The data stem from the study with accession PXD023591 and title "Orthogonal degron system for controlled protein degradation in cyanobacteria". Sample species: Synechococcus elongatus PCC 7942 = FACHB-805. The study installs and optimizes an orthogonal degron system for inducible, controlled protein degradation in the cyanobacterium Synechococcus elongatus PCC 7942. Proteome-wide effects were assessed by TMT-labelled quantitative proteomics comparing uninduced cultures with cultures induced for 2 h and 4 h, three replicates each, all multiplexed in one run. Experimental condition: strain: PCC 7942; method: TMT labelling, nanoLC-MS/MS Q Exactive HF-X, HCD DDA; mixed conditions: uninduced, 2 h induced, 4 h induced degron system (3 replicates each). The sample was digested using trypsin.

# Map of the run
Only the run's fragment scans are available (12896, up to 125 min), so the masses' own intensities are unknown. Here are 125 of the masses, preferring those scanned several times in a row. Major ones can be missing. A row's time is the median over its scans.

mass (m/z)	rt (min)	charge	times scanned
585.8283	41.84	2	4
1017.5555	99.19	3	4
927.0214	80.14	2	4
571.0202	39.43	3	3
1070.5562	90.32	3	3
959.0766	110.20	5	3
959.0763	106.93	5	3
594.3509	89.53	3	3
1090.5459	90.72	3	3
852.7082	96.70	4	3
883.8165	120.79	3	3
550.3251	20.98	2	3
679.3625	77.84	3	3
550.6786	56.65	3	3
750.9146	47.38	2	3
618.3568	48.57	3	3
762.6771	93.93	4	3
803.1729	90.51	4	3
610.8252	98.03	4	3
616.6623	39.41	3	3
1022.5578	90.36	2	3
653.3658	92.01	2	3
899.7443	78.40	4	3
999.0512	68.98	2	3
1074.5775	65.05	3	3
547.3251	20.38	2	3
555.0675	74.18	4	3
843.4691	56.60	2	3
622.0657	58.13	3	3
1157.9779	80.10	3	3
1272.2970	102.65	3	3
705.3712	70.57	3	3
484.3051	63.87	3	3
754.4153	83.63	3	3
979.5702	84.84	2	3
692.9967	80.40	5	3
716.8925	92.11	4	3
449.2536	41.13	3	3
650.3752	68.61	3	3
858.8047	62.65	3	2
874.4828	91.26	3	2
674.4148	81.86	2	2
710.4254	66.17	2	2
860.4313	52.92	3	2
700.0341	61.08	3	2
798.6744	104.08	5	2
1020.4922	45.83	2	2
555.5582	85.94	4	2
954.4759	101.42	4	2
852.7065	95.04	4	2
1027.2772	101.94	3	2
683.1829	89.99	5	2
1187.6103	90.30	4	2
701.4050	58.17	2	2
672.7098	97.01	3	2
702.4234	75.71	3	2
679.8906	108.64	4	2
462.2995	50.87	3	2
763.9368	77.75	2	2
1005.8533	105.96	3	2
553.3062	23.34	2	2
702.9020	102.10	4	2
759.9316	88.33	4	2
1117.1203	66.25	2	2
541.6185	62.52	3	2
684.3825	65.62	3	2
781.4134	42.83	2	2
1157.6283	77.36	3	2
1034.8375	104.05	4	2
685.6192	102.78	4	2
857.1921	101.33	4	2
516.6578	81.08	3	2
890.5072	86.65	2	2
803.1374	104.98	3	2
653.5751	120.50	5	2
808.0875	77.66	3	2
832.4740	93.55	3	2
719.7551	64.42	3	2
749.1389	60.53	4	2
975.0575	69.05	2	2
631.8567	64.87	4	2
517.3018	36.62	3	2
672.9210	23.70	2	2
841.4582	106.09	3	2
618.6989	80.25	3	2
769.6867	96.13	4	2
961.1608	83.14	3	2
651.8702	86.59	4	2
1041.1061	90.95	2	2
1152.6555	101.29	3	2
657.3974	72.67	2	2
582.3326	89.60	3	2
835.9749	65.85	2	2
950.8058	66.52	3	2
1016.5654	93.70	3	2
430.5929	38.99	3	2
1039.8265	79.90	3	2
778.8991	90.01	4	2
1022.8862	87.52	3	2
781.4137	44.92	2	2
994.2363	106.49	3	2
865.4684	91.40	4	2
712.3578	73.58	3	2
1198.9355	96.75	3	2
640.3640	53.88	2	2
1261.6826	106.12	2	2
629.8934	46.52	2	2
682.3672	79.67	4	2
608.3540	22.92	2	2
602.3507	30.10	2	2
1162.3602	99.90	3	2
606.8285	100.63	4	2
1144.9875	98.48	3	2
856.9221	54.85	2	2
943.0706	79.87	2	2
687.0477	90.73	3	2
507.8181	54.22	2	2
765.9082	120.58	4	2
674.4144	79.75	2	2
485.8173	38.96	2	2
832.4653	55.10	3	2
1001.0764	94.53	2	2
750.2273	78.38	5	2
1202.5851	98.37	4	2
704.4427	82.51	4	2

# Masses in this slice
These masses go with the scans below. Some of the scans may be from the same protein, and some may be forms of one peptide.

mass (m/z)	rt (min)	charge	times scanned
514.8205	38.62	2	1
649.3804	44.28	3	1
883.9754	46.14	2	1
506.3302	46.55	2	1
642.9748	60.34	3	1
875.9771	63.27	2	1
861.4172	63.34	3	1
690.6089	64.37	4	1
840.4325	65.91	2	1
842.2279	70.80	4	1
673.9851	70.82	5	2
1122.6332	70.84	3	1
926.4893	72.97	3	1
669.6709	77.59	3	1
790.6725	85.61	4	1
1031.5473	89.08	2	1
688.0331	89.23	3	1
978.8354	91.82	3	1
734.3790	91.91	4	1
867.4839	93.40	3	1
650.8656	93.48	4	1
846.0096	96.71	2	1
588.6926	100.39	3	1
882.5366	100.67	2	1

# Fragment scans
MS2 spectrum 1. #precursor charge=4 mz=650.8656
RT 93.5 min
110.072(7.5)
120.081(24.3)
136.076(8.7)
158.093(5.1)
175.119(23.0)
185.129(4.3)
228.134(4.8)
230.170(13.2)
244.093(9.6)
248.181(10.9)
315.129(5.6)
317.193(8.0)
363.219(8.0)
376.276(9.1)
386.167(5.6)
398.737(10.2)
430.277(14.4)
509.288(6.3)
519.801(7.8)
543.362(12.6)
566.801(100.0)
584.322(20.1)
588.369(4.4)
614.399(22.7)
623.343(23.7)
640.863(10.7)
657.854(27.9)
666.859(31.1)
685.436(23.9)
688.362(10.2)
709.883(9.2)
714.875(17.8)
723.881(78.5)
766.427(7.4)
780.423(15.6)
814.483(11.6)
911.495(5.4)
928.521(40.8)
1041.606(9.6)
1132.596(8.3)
Leading candidate: [TMT6plex]-RTPGFTGADLSNLLNEAAILAAR - 99%
Fragment ions: 120.081 immonium F; 158.093 y1-NH3; 175.119 y1; 185.129 AI internal; 228.134 NL internal; 230.170 cleaved tag; 244.093 NE internal; 315.129 NEA internal; 317.193 y3; 386.167 NEAA internal; 398.737 y8-H2O++; 430.277 y4; 509.288 b8++; 543.362 y5; 566.801 b9++; 614.399 y6; 623.343 b10++; 657.854 b11-H2O++; 666.859 b11++; 685.436 y7; 714.875 b12-H2O++; 723.881 b12++; 780.423 b13++; 814.483 y8; 911.495 y9-NH3; 928.521 y9; 1041.606 y10; 1132.596 b9

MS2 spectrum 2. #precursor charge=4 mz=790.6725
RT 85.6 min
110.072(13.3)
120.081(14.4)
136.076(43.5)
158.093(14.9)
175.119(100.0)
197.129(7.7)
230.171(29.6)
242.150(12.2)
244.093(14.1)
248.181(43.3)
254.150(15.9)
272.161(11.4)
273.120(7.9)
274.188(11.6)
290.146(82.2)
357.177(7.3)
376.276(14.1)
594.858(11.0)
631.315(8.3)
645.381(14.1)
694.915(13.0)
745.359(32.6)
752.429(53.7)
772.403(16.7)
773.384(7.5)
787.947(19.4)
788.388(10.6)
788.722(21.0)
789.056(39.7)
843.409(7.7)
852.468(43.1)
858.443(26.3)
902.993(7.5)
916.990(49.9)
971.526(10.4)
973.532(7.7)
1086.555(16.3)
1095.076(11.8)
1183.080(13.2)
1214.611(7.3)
Leading candidate: [TMT6plex]-MLVEK[TMT6plex]ETVDAEELQDLLNNNEVR - 99%
Fragment ions: 158.093 y1-NH3; 175.119 y1; 230.171 cleaved tag; 242.150 LQ internal; 244.093 QD internal; 274.188 y2; 357.177 LQD internal; 594.858 b6++; 631.315 y5; 645.381 b7++; 694.915 b8++; 745.359 y6; 752.429 b9++; 787.947 b10++; 852.468 b11++; 858.443 y7; 916.990 b12++; 971.526 y8; 973.532 b13++; 1086.555 y9; 1095.076 b15++; 1214.611 y10

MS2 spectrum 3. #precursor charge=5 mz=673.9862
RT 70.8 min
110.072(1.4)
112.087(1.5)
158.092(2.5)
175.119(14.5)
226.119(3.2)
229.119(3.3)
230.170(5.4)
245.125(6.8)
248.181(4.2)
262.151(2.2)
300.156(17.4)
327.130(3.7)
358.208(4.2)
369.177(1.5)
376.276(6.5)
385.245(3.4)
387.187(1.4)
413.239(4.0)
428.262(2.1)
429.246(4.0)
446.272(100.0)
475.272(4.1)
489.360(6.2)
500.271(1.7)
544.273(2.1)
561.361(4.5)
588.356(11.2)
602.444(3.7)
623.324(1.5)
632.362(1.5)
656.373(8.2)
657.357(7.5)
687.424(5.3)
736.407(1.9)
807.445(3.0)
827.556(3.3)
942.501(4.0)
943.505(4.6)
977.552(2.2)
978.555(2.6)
Leading candidate: [TMT6plex]-SSALVQAEDGDK[TMT6plex]VQVNLPNDPQLLK[TMT6plex] - 90%
Fragment ions: 230.170 cleaved tag; 376.276 y1; 475.272 b3; 489.360 y2; 588.356 b4; 602.444 y3; 687.424 b5; 827.556 y5
Probable second peptide in the scan: [TMT6plex]-ETYLALGVPGASVAEGVR (3+), giving 175.119 y1; 623.324 b3; 736.407 b4; 807.445 b5; 942.501 y10; 977.552 b7

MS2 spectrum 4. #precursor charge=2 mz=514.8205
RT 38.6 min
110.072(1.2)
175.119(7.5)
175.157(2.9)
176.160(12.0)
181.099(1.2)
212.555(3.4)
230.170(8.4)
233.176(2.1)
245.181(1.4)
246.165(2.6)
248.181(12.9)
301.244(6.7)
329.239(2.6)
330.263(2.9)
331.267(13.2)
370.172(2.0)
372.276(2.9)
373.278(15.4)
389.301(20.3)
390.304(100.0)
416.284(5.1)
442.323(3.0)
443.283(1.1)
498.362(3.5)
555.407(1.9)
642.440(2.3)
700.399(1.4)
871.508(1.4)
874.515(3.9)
Leading candidate: [TMT6plex]-VILSPDR - 90%
Fragment ions: 175.119 y1; 230.170 cleaved tag; 301.244 a1; 329.239 b1; 370.172 y3-NH3; 442.323 b2; 555.407 b3; 642.440 b4; 700.399 y6

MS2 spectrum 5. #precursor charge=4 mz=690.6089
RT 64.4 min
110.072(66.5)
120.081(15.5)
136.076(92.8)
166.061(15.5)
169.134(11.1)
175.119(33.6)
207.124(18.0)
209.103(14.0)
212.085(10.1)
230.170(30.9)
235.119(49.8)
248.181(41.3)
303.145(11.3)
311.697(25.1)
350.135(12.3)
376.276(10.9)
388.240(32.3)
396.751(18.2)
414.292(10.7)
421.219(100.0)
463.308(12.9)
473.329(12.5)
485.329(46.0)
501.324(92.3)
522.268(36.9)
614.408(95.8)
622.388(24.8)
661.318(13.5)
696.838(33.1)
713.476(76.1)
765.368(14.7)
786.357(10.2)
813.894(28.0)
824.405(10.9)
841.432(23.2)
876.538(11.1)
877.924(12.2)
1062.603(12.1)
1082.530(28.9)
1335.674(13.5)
Leading candidate: [TMT6plex]-SAIIVYEGAPHAFFADYRPSYR - 99%
Fragment ions: 110.072 immonium H; 120.081 immonium F; 136.076 immonium Y; 175.119 y1; 207.124 PH-CO internal; 209.103 HA internal; 230.170 cleaved tag; 235.119 PH internal; 350.135 YEG internal; 388.240 b2; 421.219 y6++; 473.329 a3; 501.324 b3; 522.268 y4; 614.408 b4; 661.318 y10++; 696.838 y11++; 713.476 b5; 765.368 y12++; 813.894 y13++; 824.405 y6-NH3; 841.432 y6; 876.538 b6; 877.924 y15++; 1062.603 b8
Probable second peptide in the scan: [TMT6plex]-AIAHLGPVGTYAEMAALR (3+), giving 414.292 b2; 485.329 b3; 622.388 b4; 1082.530 y10; 1335.674 y13

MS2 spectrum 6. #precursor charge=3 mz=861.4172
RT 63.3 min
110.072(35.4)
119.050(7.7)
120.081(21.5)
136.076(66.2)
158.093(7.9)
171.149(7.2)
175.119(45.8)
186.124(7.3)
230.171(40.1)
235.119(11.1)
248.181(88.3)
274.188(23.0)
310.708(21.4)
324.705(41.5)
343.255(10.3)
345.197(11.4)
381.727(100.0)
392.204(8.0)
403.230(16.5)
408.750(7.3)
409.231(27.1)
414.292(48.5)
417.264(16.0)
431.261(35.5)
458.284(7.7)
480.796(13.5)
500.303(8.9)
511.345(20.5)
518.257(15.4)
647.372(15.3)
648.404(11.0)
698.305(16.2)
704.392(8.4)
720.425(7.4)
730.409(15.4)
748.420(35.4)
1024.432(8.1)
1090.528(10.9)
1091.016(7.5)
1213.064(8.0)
Leading candidate: [TMT6plex]-DIAAERDFSEETAATIDDEVR - 90%
Fragment ions: 120.081 immonium F; 158.093 y1-NH3; 175.119 y1; 230.171 cleaved tag; 274.188 y2; 345.197 b1; 403.230 y3; 458.284 b2; 518.257 y4

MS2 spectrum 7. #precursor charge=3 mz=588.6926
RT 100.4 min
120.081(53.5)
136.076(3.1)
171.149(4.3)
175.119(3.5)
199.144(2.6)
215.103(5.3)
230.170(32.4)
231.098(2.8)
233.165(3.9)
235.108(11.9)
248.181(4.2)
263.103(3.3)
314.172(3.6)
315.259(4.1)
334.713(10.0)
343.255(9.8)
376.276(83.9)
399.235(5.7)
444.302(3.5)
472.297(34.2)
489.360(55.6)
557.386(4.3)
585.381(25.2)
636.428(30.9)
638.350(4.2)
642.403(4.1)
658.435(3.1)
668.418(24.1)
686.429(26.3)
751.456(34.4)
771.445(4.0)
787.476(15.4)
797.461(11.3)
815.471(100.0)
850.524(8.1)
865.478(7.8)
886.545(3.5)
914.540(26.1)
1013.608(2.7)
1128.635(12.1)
Leading candidate: [TMT6plex]-LELTEVVDFLK[TMT6plex] - 99%
Fragment ions: 120.081 immonium F; 171.149 VV-CO internal; 199.144 VV internal; 215.103 VD internal; 230.170 cleaved tag; 231.098 TE internal; 235.108 DF-CO internal; 263.103 DF internal; 314.172 VVD internal; 315.259 a1; 343.255 b1; 376.276 y1; 444.302 a2; 472.297 b2; 489.360 y2; 557.386 a3; 585.381 b3; 636.428 y3; 658.435 a4; 668.418 b4-H2O; 686.429 b4; 751.456 y4; 787.476 a5; 797.461 b5-H2O; 815.471 b5; 850.524 y5; 886.545 a6; 914.540 b6; 1013.608 b7; 1128.635 b8

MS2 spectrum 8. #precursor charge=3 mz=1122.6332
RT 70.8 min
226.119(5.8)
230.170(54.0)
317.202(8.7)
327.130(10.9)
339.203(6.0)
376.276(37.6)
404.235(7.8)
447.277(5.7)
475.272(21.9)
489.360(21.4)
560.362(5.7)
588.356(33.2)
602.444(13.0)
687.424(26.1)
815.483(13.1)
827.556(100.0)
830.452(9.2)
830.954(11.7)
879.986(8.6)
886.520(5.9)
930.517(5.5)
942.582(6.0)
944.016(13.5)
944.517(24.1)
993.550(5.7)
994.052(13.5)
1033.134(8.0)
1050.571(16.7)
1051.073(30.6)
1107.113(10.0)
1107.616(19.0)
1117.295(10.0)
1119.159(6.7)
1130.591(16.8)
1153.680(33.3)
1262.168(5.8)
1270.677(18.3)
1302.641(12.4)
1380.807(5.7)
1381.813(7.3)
Same neutral mass as scan 3, at another charge and at about the same time. Shared peaks include that scan's b3, b4, b5, y1, y2, y3 and y5.
Leading candidate: [TMT6plex]-SSALVQAEDGDK[TMT6plex]VQVNLPNDPQLLK[TMT6plex] - 99%
Fragment ions: 226.119 PQ internal; 230.170 cleaved tag; 317.202 b1; 327.130 PND internal; 339.203 PQL internal; 376.276 y1; 404.235 b2; 447.277 a3; 475.272 b3; 489.360 y2; 560.362 a4; 588.356 b4; 602.444 y3; 687.424 b5; 815.483 b6; 827.556 y5; 830.452 b12++; 830.954 b12++ M+1; 879.986 b13++; 886.520 b7; 942.582 y6; 944.016 b14++; 944.517 b14++ M+1; 993.550 b15++; 1050.571 b16++; 1051.073 b16++ M+1; 1107.113 b17++; 1107.616 b17++ M+1; 1130.591 b9; 1153.680 y8; 1302.641 b11; 1380.807 y10; 1381.813 y10 M+1

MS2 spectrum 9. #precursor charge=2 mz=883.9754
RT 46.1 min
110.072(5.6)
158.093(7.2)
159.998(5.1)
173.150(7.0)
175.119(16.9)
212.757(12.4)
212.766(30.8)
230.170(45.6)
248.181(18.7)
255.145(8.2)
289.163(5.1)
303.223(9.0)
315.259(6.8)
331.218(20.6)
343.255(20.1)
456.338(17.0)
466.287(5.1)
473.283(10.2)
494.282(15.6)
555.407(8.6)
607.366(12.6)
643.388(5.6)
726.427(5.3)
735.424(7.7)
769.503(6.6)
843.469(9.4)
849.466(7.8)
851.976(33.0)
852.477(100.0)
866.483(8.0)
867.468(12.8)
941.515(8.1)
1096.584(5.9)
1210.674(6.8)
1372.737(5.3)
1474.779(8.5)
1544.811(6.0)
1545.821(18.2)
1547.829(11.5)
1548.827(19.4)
Leading candidate: [TMT6plex]-TYLQNQM[Oxidation]AVALGGR - 99%
Fragment ions: 158.093 y1-NH3; 175.119 y1; 230.170 cleaved tag; 289.163 y3; 303.223 a1; 331.218 b1; 466.287 a2; 473.283 y5; 494.282 b2; 607.366 b3; 643.388 y7; 726.427 y8-CH4SO; 735.424 b4; 849.466 b5; 851.976 precursor-CH4SO++; 1096.584 y11-CH4SO; 1372.737 y13-CH4SO

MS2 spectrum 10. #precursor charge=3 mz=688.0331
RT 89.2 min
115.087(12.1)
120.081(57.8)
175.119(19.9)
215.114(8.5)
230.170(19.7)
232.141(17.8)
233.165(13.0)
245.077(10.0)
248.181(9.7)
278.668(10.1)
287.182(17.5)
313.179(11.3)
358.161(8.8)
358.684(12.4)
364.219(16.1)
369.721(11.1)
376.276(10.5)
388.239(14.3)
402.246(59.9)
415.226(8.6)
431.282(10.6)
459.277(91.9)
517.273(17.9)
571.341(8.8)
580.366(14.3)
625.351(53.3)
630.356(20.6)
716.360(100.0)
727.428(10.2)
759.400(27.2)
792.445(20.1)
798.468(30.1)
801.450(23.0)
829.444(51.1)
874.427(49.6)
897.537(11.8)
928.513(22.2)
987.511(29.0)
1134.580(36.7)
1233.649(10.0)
Leading candidate: [TMT6plex]-ASAPC[Carbamidomethyl]IVFIDEIDAVGR - 99%
Fragment ions: 120.081 immonium F; 175.119 y1; 215.114 y2-NH3; 230.170 cleaved tag; 232.141 y2; 245.077 DE internal; 358.161 IDE internal; 388.239 b2; 402.246 y4; 431.282 a3; 459.277 b3; 517.273 y5; 630.356 y6; 716.360 b5; 759.400 y7; 801.450 a6; 829.444 b6; 874.427 y8; 928.513 b7; 987.511 y9; 1134.580 y10; 1233.649 y11

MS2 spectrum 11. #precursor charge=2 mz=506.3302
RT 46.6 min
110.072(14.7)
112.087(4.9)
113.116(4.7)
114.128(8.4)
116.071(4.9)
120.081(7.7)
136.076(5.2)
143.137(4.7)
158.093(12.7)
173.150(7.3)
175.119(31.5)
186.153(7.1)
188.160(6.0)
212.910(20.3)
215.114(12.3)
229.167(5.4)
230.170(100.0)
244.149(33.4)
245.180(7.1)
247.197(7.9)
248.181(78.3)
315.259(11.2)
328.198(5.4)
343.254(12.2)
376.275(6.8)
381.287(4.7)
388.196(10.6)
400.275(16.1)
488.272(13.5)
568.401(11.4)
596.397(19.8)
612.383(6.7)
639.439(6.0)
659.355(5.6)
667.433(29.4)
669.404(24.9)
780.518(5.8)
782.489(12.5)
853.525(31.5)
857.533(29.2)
Leading candidate: [TMT6plex]-LGPVALGR - 99%
Fragment ions: 112.087 immonium R-NH3; 158.093 y1-NH3; 175.119 y1; 215.114 y2-NH3; 230.170 cleaved tag; 315.259 a1; 328.198 y3-NH3; 343.254 b1; 400.275 b2; 568.401 a4; 596.397 b4; 612.383 y6; 639.439 a5; 667.433 b5; 669.404 y7; 780.518 b6

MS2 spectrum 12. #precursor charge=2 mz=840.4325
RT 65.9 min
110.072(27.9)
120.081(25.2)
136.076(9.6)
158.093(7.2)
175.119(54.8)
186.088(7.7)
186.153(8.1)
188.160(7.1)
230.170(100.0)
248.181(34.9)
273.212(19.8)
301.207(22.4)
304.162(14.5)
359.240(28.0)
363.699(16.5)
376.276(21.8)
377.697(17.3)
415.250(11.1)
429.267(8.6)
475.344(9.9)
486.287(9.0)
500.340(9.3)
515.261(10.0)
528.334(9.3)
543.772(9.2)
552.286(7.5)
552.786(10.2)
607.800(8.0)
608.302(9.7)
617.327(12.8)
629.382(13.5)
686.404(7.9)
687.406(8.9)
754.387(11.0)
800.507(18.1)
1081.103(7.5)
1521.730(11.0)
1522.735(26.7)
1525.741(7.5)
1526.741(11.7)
Leading candidate: [TMT6plex]-AGGLTWFTPSEER - 99%
Fragment ions: 120.081 immonium F; 158.093 y1-NH3; 175.119 y1; 230.170 cleaved tag; 273.212 a1; 301.207 b1; 304.162 y2; 415.250 b3; 500.340 a4; 528.334 b4; 629.382 b5

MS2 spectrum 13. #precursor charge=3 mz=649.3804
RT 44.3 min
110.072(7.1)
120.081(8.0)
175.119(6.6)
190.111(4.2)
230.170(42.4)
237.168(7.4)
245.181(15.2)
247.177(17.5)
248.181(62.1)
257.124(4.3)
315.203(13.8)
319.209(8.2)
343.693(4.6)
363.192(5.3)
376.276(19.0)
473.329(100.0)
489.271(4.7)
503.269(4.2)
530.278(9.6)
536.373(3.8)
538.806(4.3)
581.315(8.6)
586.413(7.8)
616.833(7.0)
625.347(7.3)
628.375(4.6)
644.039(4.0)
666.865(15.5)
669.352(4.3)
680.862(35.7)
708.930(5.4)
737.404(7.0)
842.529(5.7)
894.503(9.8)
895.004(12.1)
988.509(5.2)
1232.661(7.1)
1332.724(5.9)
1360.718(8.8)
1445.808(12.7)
Leading candidate: [TMT6plex]-NADRFTAVGAQIPK[TMT6plex] - 99%
Fragment ions: 120.081 immonium F; 230.170 cleaved tag; 237.168 y2++; 257.124 GAQ internal; 343.693 b4++; 376.276 y1; 473.329 y2; 503.269 b7++; 530.278 b3; 581.315 b9++; 586.413 y3; 616.833 b10++; 669.352 b4-NH3; 680.862 b11++; 708.930 y11++; 737.404 b12++; 842.529 y6; 988.509 b7-NH3; 1232.661 b10; 1332.724 a11; 1360.718 b11

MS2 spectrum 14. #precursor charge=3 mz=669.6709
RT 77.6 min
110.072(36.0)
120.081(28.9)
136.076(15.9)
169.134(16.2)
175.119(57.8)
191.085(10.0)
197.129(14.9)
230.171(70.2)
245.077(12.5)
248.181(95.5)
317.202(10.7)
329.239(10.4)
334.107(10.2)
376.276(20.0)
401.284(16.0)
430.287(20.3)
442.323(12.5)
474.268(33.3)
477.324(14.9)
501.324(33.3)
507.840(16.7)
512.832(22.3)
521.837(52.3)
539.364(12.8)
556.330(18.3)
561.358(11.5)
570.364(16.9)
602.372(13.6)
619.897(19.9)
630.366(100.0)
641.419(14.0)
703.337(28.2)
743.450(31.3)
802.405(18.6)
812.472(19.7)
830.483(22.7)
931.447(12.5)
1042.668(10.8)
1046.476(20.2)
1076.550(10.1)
Leading candidate: [TMT6plex]-SLAEISMDEVNDAIDR - 99%
Fragment ions: 175.119 y1; 230.171 cleaved tag; 245.077 DE internal; 317.202 b1; 334.107 SMD internal; 430.287 b2; 474.268 y4; 501.324 b3; 602.372 a4; 630.366 b4; 703.337 y6; 743.450 b5; 802.405 y7; 812.472 b6-H2O; 830.483 b6; 931.447 y8; 1046.476 y9; 1076.550 b8

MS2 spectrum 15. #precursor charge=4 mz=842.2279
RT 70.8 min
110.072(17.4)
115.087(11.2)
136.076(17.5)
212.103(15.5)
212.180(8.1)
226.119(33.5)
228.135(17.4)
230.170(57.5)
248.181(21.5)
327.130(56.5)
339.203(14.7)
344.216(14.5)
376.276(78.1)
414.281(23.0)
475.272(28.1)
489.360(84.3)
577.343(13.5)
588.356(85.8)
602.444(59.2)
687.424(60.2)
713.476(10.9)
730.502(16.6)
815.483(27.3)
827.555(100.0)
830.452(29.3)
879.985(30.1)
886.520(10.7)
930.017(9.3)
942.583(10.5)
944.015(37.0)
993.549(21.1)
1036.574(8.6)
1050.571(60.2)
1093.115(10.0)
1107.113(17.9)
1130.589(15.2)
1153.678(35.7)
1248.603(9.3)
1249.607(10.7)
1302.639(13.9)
Same neutral mass as scan 8, in a different charge state and at about the same time. Recurring here: scan 8's b16++, b17++, y1, y2, y3, y5, y6 and y8.
Leading candidate: [TMT6plex]-SSALVQAEDGDK[TMT6plex]VQVNLPNDPQLLK[TMT6plex] - 99%
Fragment ions: 212.103 PN internal; 226.119 PQ internal; 228.135 VQ internal; 230.170 cleaved tag; 327.130 PND internal; 339.203 PQL internal; 376.276 y1; 414.281 y5++; 475.272 b3; 489.360 y2; 577.343 y8++; 588.356 b4; 602.444 y3; 687.424 b5; 713.476 y4-NH3; 730.502 y4; 815.483 b6; 827.555 y5; 830.452 b12++; 879.985 b13++; 886.520 b7; 942.583 y6; 944.015 b14++; 993.549 b15++; 1050.571 b16++; 1107.113 b17++; 1130.589 b9; 1153.678 y8; 1302.639 b11

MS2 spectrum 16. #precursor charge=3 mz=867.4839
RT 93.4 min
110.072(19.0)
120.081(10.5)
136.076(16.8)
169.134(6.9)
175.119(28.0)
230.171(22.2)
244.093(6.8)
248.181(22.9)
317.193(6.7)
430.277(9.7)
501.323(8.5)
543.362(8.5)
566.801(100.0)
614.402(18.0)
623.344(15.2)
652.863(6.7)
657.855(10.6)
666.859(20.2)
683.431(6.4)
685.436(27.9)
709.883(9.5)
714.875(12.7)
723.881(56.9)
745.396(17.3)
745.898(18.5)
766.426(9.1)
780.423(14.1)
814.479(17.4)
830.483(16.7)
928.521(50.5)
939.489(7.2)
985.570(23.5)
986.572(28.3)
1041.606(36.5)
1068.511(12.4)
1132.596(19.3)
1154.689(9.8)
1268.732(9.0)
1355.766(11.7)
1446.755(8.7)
Same neutral mass as scan 1, in a different charge state and at about the same time. Shared peaks include scan 1's y3, y4, y5, y6, y7, y8, y9 and y10.
Leading candidate: [TMT6plex]-RTPGFTGADLSNLLNEAAILAAR - 99%
Fragment ions: 120.081 immonium F; 175.119 y1; 230.171 cleaved tag; 244.093 NE internal; 317.193 y3; 430.277 y4; 543.362 y5; 566.801 b9++; 614.402 y6; 623.344 b10++; 657.855 b11-H2O++; 666.859 b11++; 685.436 y7; 714.875 b12-H2O++; 723.881 b12++; 780.423 b13++; 814.479 y8; 928.521 y9; 1041.606 y10; 1132.596 b9; 1154.689 y11; 1268.732 y12; 1355.766 y13; 1446.755 b12

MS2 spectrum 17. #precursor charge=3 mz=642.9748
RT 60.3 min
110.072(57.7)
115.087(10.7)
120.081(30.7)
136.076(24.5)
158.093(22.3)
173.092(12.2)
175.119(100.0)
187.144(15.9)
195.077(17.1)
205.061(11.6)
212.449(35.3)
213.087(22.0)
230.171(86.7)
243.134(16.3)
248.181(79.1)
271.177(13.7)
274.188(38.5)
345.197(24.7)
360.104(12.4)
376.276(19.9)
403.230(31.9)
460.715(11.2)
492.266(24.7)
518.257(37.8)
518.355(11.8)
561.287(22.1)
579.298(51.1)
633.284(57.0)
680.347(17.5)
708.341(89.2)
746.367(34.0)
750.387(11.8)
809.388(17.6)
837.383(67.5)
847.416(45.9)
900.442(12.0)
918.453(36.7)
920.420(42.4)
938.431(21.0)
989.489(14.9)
Relative to scan 6, the neutral mass is about 655.33 Da lighter. Shared peaks include scan 6's b1, y1, y2, y3 and y4.
Leading candidate: [TMT6plex]-DFSEETAATIDDEVR - 99%
Fragment ions: 120.081 immonium F; 158.093 y1-NH3; 173.092 TA internal; 175.119 y1; 230.171 cleaved tag; 274.188 y2; 345.197 b1; 360.104 DDE internal; 403.230 y3; 492.266 b2; 518.257 y4; 561.287 b3-H2O; 579.298 b3; 633.284 y5; 680.347 a4; 708.341 b4; 746.367 y6; 809.388 a5; 837.383 b5; 847.416 y7; 900.442 y8-H2O; 918.453 y8; 920.420 b6-H2O; 938.431 b6; 989.489 y9

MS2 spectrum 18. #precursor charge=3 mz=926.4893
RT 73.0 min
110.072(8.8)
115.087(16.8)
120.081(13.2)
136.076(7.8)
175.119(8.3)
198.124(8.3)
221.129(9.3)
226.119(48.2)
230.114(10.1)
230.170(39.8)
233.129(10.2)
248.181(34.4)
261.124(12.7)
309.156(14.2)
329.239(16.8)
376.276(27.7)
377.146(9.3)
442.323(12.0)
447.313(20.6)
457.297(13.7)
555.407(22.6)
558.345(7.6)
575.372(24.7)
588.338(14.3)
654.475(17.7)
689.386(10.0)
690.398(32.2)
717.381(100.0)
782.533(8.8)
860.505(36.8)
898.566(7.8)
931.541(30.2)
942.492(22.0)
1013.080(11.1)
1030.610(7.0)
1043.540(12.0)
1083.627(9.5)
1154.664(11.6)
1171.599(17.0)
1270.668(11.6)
Leading candidate: [TMT6plex]-VQMEPQTQVTFNDVAGIDQAK[TMT6plex] - 99%
Fragment ions: 120.081 immonium F; 198.124 PQ-CO internal; 226.119 PQ internal; 230.114 QT internal; 230.170 cleaved tag; 329.239 b1; 376.276 y1; 377.146 FND internal; 447.313 y2; 457.297 b2; 558.345 y3-NH3; 575.372 y3; 588.338 b3; 689.386 a4; 690.398 y4; 717.381 b4; 860.505 y6; 931.541 y7; 942.492 b6; 1030.610 y8; 1043.540 b7; 1171.599 b8; 1270.668 b9

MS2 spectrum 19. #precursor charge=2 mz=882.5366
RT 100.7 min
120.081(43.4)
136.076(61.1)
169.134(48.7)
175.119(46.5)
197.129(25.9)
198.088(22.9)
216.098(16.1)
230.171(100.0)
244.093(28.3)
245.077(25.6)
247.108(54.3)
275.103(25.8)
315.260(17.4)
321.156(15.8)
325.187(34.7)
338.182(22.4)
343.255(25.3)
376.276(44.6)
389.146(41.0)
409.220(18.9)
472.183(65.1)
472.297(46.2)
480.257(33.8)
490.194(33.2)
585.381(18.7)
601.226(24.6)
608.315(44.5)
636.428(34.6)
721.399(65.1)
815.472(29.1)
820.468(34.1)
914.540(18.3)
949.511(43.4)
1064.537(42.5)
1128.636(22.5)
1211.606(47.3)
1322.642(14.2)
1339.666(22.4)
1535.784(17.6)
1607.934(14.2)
The same neutral mass as scan 7, at another charge and at about the same time. Shared peaks include scan 7's b1, b2, b3, b5, b6, b8, y1 and y3.
Leading candidate: [TMT6plex]-LELTEVVDFLK[TMT6plex] - 99%
Fragment ions: 120.081 immonium F; 230.171 cleaved tag; 315.260 a1; 343.255 b1; 376.276 y1; 472.297 b2; 585.381 b3; 636.428 y3; 815.472 b5; 914.540 b6; 1128.636 b8

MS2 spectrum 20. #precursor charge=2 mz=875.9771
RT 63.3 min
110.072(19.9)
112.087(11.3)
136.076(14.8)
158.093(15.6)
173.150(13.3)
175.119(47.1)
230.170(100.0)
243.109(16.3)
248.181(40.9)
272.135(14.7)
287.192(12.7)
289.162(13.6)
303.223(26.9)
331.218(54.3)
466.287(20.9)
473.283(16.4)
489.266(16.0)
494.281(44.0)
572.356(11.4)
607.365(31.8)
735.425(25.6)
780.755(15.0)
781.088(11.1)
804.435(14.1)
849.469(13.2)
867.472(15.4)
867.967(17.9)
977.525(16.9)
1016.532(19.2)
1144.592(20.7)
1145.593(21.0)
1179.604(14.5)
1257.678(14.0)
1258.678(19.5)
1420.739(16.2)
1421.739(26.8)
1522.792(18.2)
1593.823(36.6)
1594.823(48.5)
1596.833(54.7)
Relative to scan 9, this peptide measures about 16.00 Da lighter. Recurring here: that scan's b1, b2, b3, b4, b5, y1, y3 and y5.
Leading candidate: [TMT6plex]-TYLQNQMAVALGGR - 99%
Fragment ions: 112.087 immonium R-NH3; 136.076 immonium Y; 158.093 y1-NH3; 175.119 y1; 230.170 cleaved tag; 243.109 QN internal; 272.135 y3-NH3; 289.162 y3; 303.223 a1; 331.218 b1; 466.287 a2; 473.283 y5; 494.281 b2; 572.356 y6; 607.365 b3; 735.425 b4; 849.469 b5; 867.472 precursor-NH3++; 867.967 precursor-NH3++ M+1; 977.525 b6; 1016.532 y10; 1144.592 y11; 1145.593 y11 M+1; 1179.604 b8; 1257.678 y12; 1258.678 y12 M+1; 1420.739 y13; 1421.739 y13 M+1

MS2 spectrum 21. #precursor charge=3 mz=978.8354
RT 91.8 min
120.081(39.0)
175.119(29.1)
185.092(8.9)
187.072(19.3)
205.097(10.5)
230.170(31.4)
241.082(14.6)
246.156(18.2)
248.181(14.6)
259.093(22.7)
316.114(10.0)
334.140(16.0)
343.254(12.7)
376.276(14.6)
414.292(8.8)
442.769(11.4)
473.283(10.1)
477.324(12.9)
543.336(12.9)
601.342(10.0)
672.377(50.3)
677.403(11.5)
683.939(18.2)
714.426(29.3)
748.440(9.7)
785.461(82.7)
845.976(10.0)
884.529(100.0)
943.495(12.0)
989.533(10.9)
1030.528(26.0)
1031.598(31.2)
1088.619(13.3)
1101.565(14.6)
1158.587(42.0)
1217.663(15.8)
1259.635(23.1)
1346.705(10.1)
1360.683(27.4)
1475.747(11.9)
Leading candidate: [TMT6plex]-LAEEIVFGEEEVTTGASNDLQQVAR - 99%
Fragment ions: 120.081 immonium F; 175.119 y1; 187.072 GE internal; 205.097 FG internal; 230.170 cleaved tag; 241.082 EE-H2O internal; 246.156 y2; 259.093 EE internal; 316.114 GEE internal; 334.140 FGE internal; 343.254 b1; 414.292 b2; 473.283 y4; 543.336 b3; 601.342 y5; 672.377 b4; 714.426 y6; 785.461 b5; 884.529 b6; 943.495 y8; 1030.528 y9; 1031.598 b7; 1088.619 b8; 1101.565 y10; 1158.587 y11; 1217.663 b9; 1259.635 y12; 1346.705 b10; 1360.683 y13; 1475.747 b11

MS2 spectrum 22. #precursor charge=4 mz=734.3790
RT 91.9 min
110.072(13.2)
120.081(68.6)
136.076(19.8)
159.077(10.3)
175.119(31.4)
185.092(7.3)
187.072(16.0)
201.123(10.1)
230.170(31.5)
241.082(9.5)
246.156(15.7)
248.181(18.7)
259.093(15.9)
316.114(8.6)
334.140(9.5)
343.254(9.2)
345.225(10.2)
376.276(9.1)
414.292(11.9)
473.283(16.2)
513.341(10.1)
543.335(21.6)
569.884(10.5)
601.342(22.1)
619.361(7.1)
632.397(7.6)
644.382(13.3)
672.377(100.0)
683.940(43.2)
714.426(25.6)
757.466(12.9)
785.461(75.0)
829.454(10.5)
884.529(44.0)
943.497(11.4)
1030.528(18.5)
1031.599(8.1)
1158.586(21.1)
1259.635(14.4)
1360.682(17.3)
The same neutral mass as scan 21, at another charge and at about the same time. The peaks in common include scan 21's y4, y5, y6, y8, y9, y11, y12 and y13.
Leading candidate: [TMT6plex]-LAEEIVFGEEEVTTGASNDLQQVAR - 99%
Fragment ions: 120.081 immonium F; 159.077 TG internal; 175.119 y1; 187.072 GE internal; 201.123 VT internal; 230.170 cleaved tag; 241.082 EE-H2O internal; 246.156 y2; 259.093 EE internal; 316.114 GEE internal; 334.140 FGE internal; 343.254 b1; 345.225 y3; 414.292 b2; 473.283 y4; 543.335 b3; 601.342 y5; 644.382 a4; 672.377 b4; 714.426 y6; 757.466 a5; 785.461 b5; 829.454 y7; 884.529 b6; 943.497 y8; 1030.528 y9; 1031.599 b7; 1158.586 y11; 1259.635 y12; 1360.682 y13

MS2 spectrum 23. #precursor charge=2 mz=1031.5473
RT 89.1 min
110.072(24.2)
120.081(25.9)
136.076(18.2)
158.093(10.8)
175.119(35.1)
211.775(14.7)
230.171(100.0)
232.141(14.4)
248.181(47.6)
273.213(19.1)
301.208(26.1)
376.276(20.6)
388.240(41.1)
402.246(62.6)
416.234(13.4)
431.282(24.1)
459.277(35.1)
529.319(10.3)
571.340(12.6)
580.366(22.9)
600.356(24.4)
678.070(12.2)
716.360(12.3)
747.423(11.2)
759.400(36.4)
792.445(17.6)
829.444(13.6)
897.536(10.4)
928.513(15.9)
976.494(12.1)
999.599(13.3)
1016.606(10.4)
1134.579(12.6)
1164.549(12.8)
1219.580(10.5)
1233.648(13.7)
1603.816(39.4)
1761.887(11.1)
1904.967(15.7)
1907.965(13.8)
Same neutral mass as scan 10, at another charge and at about the same time. Shared peaks include scan 10's b6, b7, y1, y2, y4, y7, y10 and y11.
Leading candidate: [TMT6plex]-ASAPC[Carbamidomethyl]IVFIDEIDAVGR - 99%
Fragment ions: 120.081 immonium F; 158.093 y1-NH3; 175.119 y1; 230.171 cleaved tag; 232.141 y2; 273.213 a1; 301.208 b1; 388.240 b2; 402.246 y4; 431.282 a3; 459.277 b3; 716.360 b5; 759.400 y7; 829.444 b6; 928.513 b7; 1134.579 y10; 1233.648 y11; 1603.816 y14; 1761.887 y16
Probable second peptide in the scan: [TMT6plex]-GGLNVGAVLM[Oxidation]LPDGFK[TMT6plex] (2+), giving 376.276 y1; 571.340 b4; 580.366 y3; 792.445 y5; 897.536 b8

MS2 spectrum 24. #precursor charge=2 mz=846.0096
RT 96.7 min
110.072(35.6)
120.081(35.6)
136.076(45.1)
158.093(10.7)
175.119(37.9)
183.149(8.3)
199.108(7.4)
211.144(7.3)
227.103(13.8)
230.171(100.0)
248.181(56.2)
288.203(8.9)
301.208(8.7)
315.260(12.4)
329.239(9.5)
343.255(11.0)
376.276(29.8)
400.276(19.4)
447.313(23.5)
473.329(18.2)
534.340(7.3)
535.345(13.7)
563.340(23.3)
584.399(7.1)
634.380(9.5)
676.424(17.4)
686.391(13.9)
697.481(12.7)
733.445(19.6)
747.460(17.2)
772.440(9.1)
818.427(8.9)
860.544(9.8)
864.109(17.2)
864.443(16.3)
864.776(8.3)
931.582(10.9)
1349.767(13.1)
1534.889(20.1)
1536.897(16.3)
Leading candidate: [TMT6plex]-LGYLAIAPELFVR - 99%
Fragment ions: 120.081 immonium F; 136.076 immonium Y; 158.093 y1-NH3; 175.119 y1; 230.171 cleaved tag; 315.260 a1; 343.255 b1; 400.276 b2; 534.340 y4; 535.345 a3; 563.340 b3; 676.424 b4; 747.460 b5; 860.544 b6; 931.582 b7

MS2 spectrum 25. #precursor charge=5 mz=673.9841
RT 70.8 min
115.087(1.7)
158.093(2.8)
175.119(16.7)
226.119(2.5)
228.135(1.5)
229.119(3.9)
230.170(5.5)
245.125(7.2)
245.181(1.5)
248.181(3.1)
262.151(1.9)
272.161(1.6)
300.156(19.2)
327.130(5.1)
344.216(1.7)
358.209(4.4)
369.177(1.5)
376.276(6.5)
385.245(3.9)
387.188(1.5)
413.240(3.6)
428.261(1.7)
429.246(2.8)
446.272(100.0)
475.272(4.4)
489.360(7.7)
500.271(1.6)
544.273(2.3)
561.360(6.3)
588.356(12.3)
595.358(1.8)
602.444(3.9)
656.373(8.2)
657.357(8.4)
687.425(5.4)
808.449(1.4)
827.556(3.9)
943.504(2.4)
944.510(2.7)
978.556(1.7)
The same neutral mass as scan 15, in a different charge state and at about the same time. The peaks in common include scan 15's b3, b4, b5, y1, y2, y3 and y5.
Leading candidate: [TMT6plex]-SSALVQAEDGDK[TMT6plex]VQVNLPNDPQLLK[TMT6plex] - 90%
Fragment ions: 230.170 cleaved tag; 245.181 y2++; 376.276 y1; 475.272 b3; 489.360 y2; 588.356 b4; 602.444 y3; 687.425 b5; 827.556 y5

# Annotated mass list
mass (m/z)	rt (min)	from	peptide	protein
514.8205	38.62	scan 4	[TMT6plex]-VILSPDR	ftsH
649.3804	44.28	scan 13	[TMT6plex]-NADRFTAVGAQIPK[TMT6plex]	ftsH
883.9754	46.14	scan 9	[TMT6plex]-TYLQNQM[Oxidation]AVALGGR	ftsH
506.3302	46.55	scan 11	[TMT6plex]-LGPVALGR	ftsH
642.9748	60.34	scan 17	[TMT6plex]-DFSEETAATIDDEVR	ftsH
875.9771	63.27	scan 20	[TMT6plex]-TYLQNQMAVALGGR	ftsH
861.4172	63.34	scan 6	[TMT6plex]-DIAAERDFSEETAATIDDEVR	ftsH
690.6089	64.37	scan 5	[TMT6plex]-SAIIVYEGAPHAFFADYRPSYR	Carboxymethylenebutenolidase (Q31PM0)
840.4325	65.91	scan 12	[TMT6plex]-AGGLTWFTPSEER	ftsH
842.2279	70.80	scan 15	[TMT6plex]-SSALVQAEDGDK[TMT6plex]VQVNLPNDPQLLK[TMT6plex]	ftsH
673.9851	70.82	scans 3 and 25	[TMT6plex]-SSALVQAEDGDK[TMT6plex]VQVNLPNDPQLLK[TMT6plex]	ftsH
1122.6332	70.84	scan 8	[TMT6plex]-SSALVQAEDGDK[TMT6plex]VQVNLPNDPQLLK[TMT6plex]	ftsH
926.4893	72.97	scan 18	[TMT6plex]-VQMEPQTQVTFNDVAGIDQAK[TMT6plex]	ftsH
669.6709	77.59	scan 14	[TMT6plex]-SLAEISMDEVNDAIDR	ftsH
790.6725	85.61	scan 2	[TMT6plex]-MLVEK[TMT6plex]ETVDAEELQDLLNNNEVR	ftsH
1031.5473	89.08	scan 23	[TMT6plex]-ASAPC[Carbamidomethyl]IVFIDEIDAVGR	ftsH
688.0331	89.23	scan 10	[TMT6plex]-ASAPC[Carbamidomethyl]IVFIDEIDAVGR	ftsH
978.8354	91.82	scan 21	[TMT6plex]-LAEEIVFGEEEVTTGASNDLQQVAR	ftsH
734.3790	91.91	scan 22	[TMT6plex]-LAEEIVFGEEEVTTGASNDLQQVAR	ftsH
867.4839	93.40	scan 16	[TMT6plex]-RTPGFTGADLSNLLNEAAILAAR	ftsH
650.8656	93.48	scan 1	[TMT6plex]-RTPGFTGADLSNLLNEAAILAAR	ftsH
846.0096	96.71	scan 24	[TMT6plex]-LGYLAIAPELFVR	Carboxymethylenebutenolidase (Q31PM0)
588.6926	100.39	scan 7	[TMT6plex]-LELTEVVDFLK[TMT6plex]	ftsH
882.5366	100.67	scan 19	[TMT6plex]-LELTEVVDFLK[TMT6plex]	ftsH

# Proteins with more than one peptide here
- Scans 1, 2, 3, 4, 6, 7, 8, 9, 10, 11, 12, 13, 14, 15, 16, 17, 18, 19, 20, 21, 22, 23 and 25: 15 peptides of ATP-dependent zinc metalloprotease FtsH (ftsH, Q31RJ0). These scans cover residues 54-85, 147-192, 248-264, 358-380, 382-397, 448-460, 469-507, 522-529, 539-559 and 586-608 of its 613 residues.
- Scans 5 and 24: 2 peptides of Carboxymethylenebutenolidase (Synpcc7942_0969, Q31PM0). These scans cover residues 91-103 and 234-255 of its 275 residues.